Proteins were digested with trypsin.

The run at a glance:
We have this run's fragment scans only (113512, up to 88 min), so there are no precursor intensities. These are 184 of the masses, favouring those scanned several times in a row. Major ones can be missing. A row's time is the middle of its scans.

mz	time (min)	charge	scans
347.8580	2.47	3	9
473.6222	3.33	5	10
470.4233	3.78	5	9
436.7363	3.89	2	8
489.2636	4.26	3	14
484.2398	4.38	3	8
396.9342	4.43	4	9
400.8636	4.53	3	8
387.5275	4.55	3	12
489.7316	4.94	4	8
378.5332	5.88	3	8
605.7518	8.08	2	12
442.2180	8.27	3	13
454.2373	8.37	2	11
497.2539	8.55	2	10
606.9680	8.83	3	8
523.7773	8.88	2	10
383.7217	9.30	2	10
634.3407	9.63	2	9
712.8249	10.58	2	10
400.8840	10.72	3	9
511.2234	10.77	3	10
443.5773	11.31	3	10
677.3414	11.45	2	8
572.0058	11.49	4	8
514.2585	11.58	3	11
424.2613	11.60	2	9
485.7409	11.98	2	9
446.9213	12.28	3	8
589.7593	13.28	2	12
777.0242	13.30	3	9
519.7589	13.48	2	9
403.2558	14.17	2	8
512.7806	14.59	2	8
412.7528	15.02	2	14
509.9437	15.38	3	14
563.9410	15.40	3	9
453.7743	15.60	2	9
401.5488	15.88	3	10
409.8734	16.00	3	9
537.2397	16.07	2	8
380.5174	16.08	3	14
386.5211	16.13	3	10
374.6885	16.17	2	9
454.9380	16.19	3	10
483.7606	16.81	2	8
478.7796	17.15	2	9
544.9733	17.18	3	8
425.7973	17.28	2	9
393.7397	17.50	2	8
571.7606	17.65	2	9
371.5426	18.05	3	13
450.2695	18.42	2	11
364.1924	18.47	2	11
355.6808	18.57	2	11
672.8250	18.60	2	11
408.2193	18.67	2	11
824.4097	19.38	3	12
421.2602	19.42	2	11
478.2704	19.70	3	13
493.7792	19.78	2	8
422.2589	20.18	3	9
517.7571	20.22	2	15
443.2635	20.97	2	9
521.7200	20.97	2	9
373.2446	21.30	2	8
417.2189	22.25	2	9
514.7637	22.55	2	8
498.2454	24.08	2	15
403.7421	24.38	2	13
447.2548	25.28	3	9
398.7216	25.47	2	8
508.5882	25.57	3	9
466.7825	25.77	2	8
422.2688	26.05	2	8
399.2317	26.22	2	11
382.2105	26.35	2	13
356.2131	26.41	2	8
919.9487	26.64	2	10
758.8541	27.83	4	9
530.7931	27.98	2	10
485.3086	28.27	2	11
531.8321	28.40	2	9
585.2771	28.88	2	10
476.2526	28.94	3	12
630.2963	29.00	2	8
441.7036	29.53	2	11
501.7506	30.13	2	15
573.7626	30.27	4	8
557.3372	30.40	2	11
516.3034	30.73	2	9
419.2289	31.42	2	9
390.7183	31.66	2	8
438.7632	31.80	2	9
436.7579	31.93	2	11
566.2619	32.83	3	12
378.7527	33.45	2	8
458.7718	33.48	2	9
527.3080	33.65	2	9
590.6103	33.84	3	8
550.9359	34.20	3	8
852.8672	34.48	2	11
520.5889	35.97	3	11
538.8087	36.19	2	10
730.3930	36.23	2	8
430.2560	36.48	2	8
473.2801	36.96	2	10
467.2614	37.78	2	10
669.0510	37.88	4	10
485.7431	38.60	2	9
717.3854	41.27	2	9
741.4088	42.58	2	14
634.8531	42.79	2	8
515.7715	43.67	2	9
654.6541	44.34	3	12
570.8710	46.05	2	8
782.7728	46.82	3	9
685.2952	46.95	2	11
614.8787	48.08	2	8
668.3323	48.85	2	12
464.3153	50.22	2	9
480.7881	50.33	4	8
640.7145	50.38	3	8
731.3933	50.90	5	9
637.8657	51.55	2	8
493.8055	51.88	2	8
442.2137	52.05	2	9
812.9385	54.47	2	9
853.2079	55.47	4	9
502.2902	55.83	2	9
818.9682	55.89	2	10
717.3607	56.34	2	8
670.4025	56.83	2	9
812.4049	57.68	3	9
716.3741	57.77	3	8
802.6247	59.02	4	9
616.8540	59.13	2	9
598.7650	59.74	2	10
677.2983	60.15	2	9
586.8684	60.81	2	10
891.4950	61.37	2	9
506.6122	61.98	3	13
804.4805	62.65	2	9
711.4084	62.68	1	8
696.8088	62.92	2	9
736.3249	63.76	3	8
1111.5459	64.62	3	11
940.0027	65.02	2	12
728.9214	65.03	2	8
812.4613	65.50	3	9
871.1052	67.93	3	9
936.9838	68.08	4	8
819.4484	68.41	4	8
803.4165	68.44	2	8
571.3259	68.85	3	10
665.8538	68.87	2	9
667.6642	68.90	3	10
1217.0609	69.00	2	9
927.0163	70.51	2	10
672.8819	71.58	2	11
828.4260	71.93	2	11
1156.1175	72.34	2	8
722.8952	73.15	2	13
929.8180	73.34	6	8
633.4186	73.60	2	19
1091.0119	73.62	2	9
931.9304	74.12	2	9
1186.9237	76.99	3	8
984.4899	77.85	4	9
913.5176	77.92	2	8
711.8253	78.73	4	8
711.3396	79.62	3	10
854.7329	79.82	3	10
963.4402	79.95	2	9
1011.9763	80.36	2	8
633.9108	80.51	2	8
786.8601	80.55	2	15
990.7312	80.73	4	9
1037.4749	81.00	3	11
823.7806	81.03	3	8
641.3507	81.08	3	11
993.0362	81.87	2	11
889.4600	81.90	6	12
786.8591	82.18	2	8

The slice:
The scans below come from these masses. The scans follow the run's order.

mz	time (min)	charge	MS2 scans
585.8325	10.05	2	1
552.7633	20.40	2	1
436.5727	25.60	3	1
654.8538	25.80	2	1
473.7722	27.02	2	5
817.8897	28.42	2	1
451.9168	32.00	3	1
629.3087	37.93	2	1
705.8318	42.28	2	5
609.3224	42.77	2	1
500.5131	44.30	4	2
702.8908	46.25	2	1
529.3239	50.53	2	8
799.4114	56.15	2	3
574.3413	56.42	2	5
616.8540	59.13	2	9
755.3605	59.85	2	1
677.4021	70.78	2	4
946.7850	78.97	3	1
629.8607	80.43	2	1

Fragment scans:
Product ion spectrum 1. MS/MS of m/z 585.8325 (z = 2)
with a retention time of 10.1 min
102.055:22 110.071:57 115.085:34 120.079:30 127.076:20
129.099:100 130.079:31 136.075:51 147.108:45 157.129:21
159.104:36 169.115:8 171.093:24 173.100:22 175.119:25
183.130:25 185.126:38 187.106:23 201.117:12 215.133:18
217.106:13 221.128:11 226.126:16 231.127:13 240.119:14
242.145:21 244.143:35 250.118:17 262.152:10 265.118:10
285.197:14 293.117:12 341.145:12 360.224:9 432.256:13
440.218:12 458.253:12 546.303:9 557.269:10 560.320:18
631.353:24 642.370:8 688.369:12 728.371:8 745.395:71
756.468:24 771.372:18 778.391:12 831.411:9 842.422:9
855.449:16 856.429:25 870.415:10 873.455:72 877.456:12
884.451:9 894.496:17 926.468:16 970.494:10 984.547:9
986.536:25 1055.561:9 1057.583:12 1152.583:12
Sequence: LAIQNAQAVSR - confident
Peak labels: y1 175.119, b2 185.126, y2-18 244.143, y2 262.152, y4 432.256, y5 560.320, y6 631.353, y7-17 728.371, y7 745.395, y8-18 855.449, y8-17 856.429, y8 873.455, y9 986.536, y10 1057.583

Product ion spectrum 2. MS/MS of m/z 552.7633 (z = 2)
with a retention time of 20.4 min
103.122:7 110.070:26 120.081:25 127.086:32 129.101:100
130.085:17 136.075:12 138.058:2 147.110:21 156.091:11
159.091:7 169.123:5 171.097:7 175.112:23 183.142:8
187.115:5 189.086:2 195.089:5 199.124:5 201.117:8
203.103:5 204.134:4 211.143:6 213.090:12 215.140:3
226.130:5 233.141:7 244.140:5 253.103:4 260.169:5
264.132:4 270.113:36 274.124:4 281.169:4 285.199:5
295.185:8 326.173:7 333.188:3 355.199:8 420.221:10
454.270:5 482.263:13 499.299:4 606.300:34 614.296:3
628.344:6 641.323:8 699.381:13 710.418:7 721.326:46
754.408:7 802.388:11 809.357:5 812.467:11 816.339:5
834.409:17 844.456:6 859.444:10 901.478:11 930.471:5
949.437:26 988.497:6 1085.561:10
Sequence: GPDIDWSSAR selected as M+1 - confident
Peak labels: a2 127.086, Imm-W 159.091, internal PDI 326.173, y3 333.188, y4 420.221, y5 606.300, y6 721.326, y7 834.409, y8 949.437

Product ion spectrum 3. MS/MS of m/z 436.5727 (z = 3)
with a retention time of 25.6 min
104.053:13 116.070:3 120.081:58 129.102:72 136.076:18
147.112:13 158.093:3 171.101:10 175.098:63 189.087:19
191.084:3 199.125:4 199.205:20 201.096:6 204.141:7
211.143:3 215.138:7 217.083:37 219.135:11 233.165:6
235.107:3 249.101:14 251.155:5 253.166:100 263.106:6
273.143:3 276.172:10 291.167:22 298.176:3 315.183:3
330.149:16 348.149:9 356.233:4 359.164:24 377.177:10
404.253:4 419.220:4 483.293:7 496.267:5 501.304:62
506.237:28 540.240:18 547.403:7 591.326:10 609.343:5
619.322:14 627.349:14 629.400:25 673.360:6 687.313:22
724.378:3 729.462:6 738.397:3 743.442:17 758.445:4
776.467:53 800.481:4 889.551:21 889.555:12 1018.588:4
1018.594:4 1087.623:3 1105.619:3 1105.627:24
Sequence: AMSEIFKPISGK - confident
Peak labels: Imm-M 104.053, Imm-F 120.081, y1-18 129.102, y1 147.112, y5(2+) 251.155, y3 291.167, internal PIS 298.176, y4 404.253, y5-18 483.293, y5 501.304, y6 629.400, y7 776.467, y8 889.551, y9 1018.594, y10-18 1087.623, y10 1105.627

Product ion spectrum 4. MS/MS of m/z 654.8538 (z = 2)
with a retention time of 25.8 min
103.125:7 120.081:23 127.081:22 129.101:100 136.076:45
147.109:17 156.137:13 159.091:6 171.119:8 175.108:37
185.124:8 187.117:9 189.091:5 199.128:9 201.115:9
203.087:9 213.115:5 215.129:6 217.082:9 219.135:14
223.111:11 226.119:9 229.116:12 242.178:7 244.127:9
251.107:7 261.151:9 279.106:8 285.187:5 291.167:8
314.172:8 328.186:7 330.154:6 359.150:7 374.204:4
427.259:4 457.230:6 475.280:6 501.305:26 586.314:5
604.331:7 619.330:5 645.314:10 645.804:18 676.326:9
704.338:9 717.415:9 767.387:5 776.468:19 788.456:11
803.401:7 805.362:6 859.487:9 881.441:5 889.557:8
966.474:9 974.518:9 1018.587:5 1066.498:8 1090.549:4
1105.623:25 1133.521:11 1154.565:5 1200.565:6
Sequence: AMSEIFKPISGK selected as M+1 - confident
Peak labels: Imm-F 120.081, y1-18 129.101, b2 203.087, y3 291.167, y5 501.305, y7 776.468, y8 889.557, y9 1018.587, y10 1105.623

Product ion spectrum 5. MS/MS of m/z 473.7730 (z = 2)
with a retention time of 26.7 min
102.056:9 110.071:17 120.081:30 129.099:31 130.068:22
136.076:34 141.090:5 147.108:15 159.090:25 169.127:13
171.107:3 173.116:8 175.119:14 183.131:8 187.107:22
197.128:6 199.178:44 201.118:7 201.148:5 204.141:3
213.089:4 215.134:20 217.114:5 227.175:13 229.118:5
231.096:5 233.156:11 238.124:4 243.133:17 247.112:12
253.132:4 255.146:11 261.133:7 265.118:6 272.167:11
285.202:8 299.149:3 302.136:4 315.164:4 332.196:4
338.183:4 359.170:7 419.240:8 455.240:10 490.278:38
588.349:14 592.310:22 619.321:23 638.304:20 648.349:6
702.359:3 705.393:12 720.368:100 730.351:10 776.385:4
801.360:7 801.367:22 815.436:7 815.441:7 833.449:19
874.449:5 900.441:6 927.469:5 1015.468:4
Sequence: LLTEAFPR - confident
Peak labels: Imm-E 102.056, Imm-F 120.081, y1 175.119, a2 199.178, b2 227.175, y2-17 255.146, internal TEA 302.136, y3 419.240, y4 490.278, y5 619.321, y6-18 702.359, y6 720.368, y7-18 815.441, y7 833.449

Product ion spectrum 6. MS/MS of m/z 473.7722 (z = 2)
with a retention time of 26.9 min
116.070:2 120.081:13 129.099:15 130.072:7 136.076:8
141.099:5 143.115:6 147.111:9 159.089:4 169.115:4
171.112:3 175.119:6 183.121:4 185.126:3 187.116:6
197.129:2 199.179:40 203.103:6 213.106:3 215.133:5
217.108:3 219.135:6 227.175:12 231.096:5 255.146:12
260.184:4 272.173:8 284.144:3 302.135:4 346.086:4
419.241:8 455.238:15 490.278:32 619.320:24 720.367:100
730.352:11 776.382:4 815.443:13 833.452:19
Same precursor as scan 5 and at about the same time. Recurring here: scan 5's b2, y1, y3, y4, y5, y6 and y7.
Sequence: LLTEAFPR - confident
Peak labels: Imm-F 120.081, y1 175.119, a2 199.179, internal TE-28 203.103, b2 227.175, internal TE 231.096, y2-17 255.146, y2 272.173, internal TEA 302.135, y3 419.241, y4 490.278, y5 619.320, y6 720.367, y7-18 815.443, y7 833.452

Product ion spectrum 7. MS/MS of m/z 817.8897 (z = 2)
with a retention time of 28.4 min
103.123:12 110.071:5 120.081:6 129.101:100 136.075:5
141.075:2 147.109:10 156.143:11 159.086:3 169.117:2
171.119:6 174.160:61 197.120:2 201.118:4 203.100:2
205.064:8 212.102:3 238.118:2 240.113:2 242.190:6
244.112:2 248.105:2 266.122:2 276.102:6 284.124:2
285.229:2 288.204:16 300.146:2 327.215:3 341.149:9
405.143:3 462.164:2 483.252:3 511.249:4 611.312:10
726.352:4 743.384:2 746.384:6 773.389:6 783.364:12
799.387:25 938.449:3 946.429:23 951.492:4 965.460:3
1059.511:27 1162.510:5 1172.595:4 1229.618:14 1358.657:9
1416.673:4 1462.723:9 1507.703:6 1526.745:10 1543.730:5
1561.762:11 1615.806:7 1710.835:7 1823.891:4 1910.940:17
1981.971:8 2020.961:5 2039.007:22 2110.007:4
Sequence: M[Oxidation]GAEGIIYGDSVSYR selected as M+1 - fairly confident
Peak labels: Imm-Y 136.075, b2 205.064, b3-64 212.102, a3 248.105, b3 276.102, b4 405.143, b5 462.164, b6-64 511.249, y5 611.312, y7 783.364, y8 946.429, y9 1059.511, y10 1172.595, y11 1229.618, y12 1358.657

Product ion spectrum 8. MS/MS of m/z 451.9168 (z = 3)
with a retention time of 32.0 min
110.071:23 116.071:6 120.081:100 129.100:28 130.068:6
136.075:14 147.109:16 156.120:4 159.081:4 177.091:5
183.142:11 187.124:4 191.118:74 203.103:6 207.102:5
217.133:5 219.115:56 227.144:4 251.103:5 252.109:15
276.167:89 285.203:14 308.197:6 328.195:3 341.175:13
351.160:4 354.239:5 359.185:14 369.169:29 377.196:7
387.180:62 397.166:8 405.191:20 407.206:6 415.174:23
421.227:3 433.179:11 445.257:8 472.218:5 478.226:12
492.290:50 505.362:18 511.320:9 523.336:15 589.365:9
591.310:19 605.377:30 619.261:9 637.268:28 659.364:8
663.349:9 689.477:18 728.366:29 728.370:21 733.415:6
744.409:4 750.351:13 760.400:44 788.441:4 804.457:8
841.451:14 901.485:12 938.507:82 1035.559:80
Sequence: AFVPPLHISDTR selected as M+1 - confident
Peak labels: Imm-H 110.071, Imm-F 120.081, a2 191.118, b2 219.115, y2 276.167, internal PPL 308.197, y7(2+) 421.227, internal PPLH 445.257, y4 478.226, y5 591.310, internal PLHISD 663.349, y6 728.370, y7 841.451, y8 938.507, y9 1035.559

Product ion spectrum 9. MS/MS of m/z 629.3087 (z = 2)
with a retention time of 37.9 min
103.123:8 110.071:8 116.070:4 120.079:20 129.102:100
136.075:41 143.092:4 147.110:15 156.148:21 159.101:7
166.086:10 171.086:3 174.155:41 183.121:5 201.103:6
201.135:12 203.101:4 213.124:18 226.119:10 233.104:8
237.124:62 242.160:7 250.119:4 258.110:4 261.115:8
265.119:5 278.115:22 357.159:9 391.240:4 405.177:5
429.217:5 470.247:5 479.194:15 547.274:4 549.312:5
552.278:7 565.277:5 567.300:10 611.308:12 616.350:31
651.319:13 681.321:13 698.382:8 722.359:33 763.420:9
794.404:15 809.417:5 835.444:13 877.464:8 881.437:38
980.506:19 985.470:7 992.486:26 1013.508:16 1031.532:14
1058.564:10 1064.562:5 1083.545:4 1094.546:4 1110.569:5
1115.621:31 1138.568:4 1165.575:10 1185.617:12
Sequence: YNVSIEEFTR - confident
Peak labels: Imm-F 120.079, Imm-Y 136.075, a2 250.119, b2 278.115, y4 552.278, y5 681.321, y6 794.404, y7 881.437, y8 980.506, y9 1094.546

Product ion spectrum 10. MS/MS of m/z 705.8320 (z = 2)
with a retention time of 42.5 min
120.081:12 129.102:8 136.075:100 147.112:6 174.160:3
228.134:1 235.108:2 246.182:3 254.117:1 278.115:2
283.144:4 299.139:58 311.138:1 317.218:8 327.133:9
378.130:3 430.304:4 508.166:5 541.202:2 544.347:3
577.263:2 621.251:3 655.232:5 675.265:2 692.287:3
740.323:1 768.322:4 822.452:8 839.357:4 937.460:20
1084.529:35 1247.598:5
Sequence: YYFDDYNIAVK - confident
Peak labels: Imm-F 120.081, y1-18 129.102, Imm-Y 136.075, y1 147.112, internal NI 228.134, y2 246.182, internal YN 278.115, internal YF-28 283.144, a2 299.139, internal YF 311.138, y3 317.218, b2 327.133, internal FDD 378.130, y4 430.304, internal DDYN 508.166, y5 544.347, y8 937.460, y9 1084.529, y10 1247.598

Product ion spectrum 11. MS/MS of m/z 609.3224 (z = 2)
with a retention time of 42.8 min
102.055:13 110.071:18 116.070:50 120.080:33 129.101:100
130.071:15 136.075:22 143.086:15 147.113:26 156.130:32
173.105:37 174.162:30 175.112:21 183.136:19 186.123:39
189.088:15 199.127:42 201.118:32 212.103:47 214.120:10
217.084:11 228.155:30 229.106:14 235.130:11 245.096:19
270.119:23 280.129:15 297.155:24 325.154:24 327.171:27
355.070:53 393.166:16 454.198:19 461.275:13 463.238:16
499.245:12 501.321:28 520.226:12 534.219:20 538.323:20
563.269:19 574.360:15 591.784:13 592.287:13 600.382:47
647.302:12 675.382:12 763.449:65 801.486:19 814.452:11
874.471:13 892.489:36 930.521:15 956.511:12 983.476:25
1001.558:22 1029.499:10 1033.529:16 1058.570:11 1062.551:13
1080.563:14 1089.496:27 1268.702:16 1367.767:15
Sequence: DTAENLINSIK - fairly confident
Peak labels: Imm-E 102.055, y1 147.113, a2 189.088, b2 217.084, y4 461.275, y5 574.360, y7 801.486, y8 930.521, y9 1001.558

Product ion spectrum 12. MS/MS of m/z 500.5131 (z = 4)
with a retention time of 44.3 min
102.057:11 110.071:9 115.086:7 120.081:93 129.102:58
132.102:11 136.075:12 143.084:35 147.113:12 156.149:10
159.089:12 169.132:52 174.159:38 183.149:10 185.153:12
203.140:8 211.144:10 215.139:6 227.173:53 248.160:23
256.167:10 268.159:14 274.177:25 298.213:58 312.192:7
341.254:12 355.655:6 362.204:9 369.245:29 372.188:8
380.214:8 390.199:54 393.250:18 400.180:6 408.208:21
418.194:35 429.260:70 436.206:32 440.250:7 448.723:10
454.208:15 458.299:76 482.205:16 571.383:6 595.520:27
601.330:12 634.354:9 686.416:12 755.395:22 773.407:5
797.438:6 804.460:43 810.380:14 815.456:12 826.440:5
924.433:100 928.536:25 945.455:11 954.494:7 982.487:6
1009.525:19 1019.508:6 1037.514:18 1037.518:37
Sequence: ITHAHSYNLFEDLPLTK - confident
Peak labels: Imm-E 102.057, Imm-H 110.071, Imm-F 120.081, y1-18 129.102, Imm-Y 136.075, y1 147.113, b2 215.139, y2 248.160, internal PLT 312.192, b8-17(2+) 454.208, y4 458.299, y5 571.383, y6 686.416, y7-18 797.438, b7 810.380, y7 815.456, b8 924.433, a9 1009.525, b9-18 1019.508, b9 1037.518

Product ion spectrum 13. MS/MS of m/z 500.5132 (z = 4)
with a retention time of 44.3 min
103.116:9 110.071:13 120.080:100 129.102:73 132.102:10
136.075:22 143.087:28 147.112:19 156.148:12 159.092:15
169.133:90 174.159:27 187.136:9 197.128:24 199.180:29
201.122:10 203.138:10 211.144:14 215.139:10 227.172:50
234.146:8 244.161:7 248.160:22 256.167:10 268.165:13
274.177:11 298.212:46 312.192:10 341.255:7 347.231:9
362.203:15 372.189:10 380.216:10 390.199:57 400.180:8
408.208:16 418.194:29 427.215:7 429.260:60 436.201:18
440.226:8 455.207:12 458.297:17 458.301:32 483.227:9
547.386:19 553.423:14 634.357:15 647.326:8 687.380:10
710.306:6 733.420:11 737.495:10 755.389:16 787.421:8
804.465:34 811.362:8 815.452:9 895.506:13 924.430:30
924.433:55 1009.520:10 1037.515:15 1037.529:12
Same precursor as scan 12 and at about the same time. Shared peaks include that scan's b2, b8, b9, y1, y2, y4 and y7.
Sequence: ITHAHSYNLFEDLPLTK - confident
Peak labels: Imm-H 110.071, Imm-F 120.080, y1-18 129.102, Imm-Y 136.075, y1 147.112, b2-18 197.128, b2 215.139, y2 248.160, internal PLT 312.192, y4 458.297, b6 647.326, y7 815.452, b8 924.433, a9 1009.520, b9 1037.515

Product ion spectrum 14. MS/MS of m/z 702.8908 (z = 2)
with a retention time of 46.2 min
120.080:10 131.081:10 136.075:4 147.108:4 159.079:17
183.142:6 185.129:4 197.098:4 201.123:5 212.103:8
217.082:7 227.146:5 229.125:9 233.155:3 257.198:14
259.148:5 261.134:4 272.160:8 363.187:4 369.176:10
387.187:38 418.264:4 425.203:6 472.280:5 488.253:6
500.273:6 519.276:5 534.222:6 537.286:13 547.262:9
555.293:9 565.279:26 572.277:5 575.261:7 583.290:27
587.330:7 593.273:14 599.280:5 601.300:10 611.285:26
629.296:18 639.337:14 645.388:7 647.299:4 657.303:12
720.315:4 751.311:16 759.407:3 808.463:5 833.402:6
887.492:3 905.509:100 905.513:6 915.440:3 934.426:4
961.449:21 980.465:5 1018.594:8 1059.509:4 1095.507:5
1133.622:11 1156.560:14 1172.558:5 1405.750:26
Sequence: SALDIPYVQVATK - confident
Peak labels: a2 131.081, Imm-Y 136.075, b2 159.079, b3 272.160, b4-18 369.176, b4 387.187, y4 418.264, a5 472.280, internal PYVQ 488.253, b5 500.273, y6 645.388, y7 808.463, y8-18 887.492, y8 905.509, y9 1018.594, y10 1133.622

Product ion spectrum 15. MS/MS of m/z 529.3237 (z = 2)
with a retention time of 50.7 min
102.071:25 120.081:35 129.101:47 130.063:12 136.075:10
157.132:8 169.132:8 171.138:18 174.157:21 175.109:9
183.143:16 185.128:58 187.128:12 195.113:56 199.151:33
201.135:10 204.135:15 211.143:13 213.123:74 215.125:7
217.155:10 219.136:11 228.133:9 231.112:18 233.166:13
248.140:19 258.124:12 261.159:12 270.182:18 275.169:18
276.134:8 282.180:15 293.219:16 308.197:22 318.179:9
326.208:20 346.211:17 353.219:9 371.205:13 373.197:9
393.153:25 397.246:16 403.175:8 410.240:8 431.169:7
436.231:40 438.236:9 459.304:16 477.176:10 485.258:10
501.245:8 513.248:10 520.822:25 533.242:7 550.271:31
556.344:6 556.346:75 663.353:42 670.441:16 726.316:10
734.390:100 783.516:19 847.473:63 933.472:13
Sequence: not identified

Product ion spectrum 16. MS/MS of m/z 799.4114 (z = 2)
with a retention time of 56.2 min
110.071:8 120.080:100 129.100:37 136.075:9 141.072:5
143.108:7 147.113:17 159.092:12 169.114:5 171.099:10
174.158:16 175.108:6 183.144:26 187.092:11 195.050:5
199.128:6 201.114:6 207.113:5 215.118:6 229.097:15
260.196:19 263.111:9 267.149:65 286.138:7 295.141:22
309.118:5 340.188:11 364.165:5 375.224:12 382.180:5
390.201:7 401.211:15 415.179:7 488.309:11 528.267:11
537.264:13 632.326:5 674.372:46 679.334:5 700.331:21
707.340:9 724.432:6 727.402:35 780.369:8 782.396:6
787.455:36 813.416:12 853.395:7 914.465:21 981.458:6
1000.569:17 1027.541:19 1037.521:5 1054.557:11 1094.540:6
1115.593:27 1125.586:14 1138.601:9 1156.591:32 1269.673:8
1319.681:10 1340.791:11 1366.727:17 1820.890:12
Sequence: TN[Deamidated]PKELTIYFGGEK - leaning; else TNPKELTIYFGGEK selected as M+1 - doubtful
Peak labels for the first candidate: Imm-F 120.080, Imm-Y 136.075, y1 147.113, a3 286.138, y4 390.201, y5 537.264, y6 700.331, y7 813.416, y8 914.465, y9 1027.541, y10 1156.591

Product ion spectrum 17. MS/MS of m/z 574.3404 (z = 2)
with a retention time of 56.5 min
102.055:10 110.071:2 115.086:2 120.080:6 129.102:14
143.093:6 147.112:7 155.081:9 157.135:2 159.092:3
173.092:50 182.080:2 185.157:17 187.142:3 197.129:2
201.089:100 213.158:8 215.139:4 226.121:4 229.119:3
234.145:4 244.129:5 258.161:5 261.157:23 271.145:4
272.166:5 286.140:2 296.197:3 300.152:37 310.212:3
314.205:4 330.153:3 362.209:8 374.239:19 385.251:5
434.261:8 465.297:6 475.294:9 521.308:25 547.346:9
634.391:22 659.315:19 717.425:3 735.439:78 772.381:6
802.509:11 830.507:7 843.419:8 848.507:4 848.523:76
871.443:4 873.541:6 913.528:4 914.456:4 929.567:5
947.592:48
Sequence: AEVLTLFLNK - confident
Peak labels: Imm-E 102.055, Imm-F 120.080, y1-18 129.102, y1 147.112, a2 173.092, internal LT-28 187.142, internal LT-18 197.129, b2 201.089, internal VL 213.158, internal LT 215.139, internal EV 229.119, y2-17 244.129, y2 261.157, internal VLT-18 296.197, b3 300.152, internal VLT 314.205, internal TLF 362.209, y3 374.239, y8-18(2+) 465.297, internal LTLF 475.294, y4 521.308, y5 634.391, y6-18 717.425, y6 735.439, y7-18 830.507, y7 848.523, y8 947.592

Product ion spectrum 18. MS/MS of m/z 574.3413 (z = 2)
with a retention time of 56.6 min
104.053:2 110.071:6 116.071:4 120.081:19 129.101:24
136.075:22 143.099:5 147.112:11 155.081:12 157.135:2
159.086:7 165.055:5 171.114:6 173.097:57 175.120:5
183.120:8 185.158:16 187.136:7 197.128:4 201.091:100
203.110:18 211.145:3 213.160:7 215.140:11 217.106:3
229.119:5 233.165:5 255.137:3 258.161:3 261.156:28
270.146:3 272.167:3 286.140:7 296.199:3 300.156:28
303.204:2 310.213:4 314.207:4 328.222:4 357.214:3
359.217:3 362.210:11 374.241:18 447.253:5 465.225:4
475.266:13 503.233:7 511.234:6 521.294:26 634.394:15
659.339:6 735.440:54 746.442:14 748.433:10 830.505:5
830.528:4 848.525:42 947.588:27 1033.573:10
Same precursor as scan 17 and at about the same time. The peaks in common include that scan's b3, y1, y2, y3, y5, y6, y7 and y8.
Sequence: AEVLTLFLNK - confident
Peak labels: Imm-F 120.081, y1-18 129.101, y1 147.112, y2 261.156, internal VLT-18 296.199, b3 300.156, internal LTL-18 310.213, internal VLT 314.207, internal LTL 328.222, y3-17 357.214, y6-18(2+) 359.217, internal TLF 362.210, y3 374.241, y5 634.394, y6 735.440, y7-18 830.505, y7 848.525, y8 947.588

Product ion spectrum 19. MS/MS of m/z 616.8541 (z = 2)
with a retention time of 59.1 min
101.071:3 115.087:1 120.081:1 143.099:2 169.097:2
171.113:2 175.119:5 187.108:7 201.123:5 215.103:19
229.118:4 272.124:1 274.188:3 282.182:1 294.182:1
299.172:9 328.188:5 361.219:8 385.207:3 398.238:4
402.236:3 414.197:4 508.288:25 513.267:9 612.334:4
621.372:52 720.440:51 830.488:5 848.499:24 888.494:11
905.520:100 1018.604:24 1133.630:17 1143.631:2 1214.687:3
Sequence: VDIGQVIFSVR - confident
Peak labels: Imm-Q 101.071, Imm-F 120.081, internal IG 171.113, y1 175.119, a2 187.108, internal DI-28 201.123, b2 215.103, internal DI 229.118, y2 274.188, internal IGQ 299.172, b3 328.188, y3 361.219, b4 385.207, internal IGQV 398.238, internal DIGQ 414.197, y4 508.288, b5 513.267, b6 612.334, y5 621.372, y6 720.440, y7-18 830.488, y7 848.499, y8-17 888.494, y8 905.520, y9 1018.604, y10 1133.630

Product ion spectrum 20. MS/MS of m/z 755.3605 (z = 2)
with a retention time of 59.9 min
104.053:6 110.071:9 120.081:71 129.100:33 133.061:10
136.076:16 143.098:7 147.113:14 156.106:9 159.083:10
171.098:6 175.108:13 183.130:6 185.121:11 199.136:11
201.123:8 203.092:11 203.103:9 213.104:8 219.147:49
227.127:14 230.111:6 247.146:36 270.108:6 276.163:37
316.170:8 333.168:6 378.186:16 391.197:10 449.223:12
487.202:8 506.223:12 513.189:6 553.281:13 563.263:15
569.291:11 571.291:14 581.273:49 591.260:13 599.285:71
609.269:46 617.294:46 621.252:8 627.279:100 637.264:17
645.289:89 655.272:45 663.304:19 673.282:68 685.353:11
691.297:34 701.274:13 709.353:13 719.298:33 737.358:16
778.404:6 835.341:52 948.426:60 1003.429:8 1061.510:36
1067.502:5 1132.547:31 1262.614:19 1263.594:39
Sequence: FVMALLDVDDDTR - fairly confident
Peak labels: Imm-M 104.053, Imm-F 120.081, a2 219.147, b2 247.146, y2 276.163, internal MAL 316.170, b3 378.186, y3 391.197, b4 449.223, y4 506.223, y5 621.252, y7 835.341, y8 948.426, y9 1061.510, y10 1132.547, y11 1263.594

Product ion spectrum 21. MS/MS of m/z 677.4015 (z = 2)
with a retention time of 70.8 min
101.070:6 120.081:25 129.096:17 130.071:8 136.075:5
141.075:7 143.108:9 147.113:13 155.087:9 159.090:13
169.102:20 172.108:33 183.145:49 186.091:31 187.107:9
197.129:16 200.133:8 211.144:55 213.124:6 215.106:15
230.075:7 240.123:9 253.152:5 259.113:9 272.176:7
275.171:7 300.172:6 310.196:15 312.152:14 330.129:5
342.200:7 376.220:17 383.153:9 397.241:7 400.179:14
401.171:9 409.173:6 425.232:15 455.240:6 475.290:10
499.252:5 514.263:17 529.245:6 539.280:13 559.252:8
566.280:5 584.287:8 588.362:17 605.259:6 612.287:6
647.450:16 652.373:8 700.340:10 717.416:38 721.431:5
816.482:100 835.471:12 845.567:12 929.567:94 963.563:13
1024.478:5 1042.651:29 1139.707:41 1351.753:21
Sequence: no reliable match

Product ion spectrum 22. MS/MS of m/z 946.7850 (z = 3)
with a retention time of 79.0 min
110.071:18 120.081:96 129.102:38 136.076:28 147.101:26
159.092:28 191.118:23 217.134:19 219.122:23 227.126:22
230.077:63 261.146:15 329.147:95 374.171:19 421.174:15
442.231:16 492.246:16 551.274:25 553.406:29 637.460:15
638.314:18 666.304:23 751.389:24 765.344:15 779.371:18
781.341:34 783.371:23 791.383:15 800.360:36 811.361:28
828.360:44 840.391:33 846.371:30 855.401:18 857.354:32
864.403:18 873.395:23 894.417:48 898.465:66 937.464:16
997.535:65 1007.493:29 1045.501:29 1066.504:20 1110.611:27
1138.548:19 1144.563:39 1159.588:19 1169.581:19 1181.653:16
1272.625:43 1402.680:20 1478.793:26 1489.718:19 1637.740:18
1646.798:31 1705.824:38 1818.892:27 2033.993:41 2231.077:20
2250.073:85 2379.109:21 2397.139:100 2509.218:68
Sequence: NDVLFTDSQLSQAFQHIIDDSTTSR - confident
Peak labels: Imm-H 110.071, Imm-F 120.081, b2 230.077, b3 329.147, b4 442.231, y5 551.274, y6 666.304, y7 781.341, y8 894.417, y9 1007.493, y19-17(2+) 1066.504, y10 1144.563, y11 1272.625, y12-17 1402.680, y15 1705.824, y16 1818.892, y18 2033.993, y20 2250.073, y21-18 2379.109, y21 2397.139

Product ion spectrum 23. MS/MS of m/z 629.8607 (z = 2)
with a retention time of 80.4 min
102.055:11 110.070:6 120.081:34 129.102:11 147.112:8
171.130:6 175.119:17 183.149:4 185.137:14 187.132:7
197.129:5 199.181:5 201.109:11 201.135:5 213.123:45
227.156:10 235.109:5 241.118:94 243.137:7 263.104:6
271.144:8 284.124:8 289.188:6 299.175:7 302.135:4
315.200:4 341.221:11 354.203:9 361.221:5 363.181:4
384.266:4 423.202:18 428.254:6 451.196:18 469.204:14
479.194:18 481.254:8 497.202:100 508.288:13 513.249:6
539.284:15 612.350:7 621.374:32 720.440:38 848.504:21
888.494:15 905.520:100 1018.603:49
Compared with scan 19, this peptide measures about 26.01 Da heavier. Shared peaks include that scan's y1, y3, y4, y5, y6, y7, y8 and y9. Moved by the same mass: scan 19's b2 to 241.118, b3 to 354.203, b5 to 539.284.
Sequence: [Delta:H(2)C(2)]-VDIGQVIFSVR - fairly confident
Peak labels: Imm-F 120.081, y1 175.119, a2 213.123, internal FS 235.109, b2 241.118, internal QVI 341.221, b3 354.203, y3 361.221, y4 508.288, b5 539.284, y5 621.374, y6 720.440, y7 848.504, y8-17 888.494, y8 905.520, y9 1018.603

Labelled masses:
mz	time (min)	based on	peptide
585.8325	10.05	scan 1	LAIQNAQAVSR
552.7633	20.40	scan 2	GPDIDWSSAR selected as M+1
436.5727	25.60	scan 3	AMSEIFKPISGK
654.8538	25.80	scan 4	AMSEIFKPISGK selected as M+1
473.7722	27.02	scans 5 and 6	LLTEAFPR
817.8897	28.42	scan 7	M[Oxidation]GAEGIIYGDSVSYR selected as M+1
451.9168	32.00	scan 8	AFVPPLHISDTR selected as M+1
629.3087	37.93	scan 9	YNVSIEEFTR
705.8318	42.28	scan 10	YYFDDYNIAVK
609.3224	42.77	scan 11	DTAENLINSIK
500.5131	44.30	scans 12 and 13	ITHAHSYNLFEDLPLTK
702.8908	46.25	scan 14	SALDIPYVQVATK
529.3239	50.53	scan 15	no label
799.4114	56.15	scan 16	TN[Deamidated]PKELTIYFGGEK (uncertain)
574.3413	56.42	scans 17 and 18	AEVLTLFLNK
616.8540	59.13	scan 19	VDIGQVIFSVR
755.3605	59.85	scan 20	FVMALLDVDDDTR
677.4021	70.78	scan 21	no label
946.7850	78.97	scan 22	NDVLFTDSQLSQAFQHIIDDSTTSR
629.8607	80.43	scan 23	[Delta:H(2)C(2)]-VDIGQVIFSVR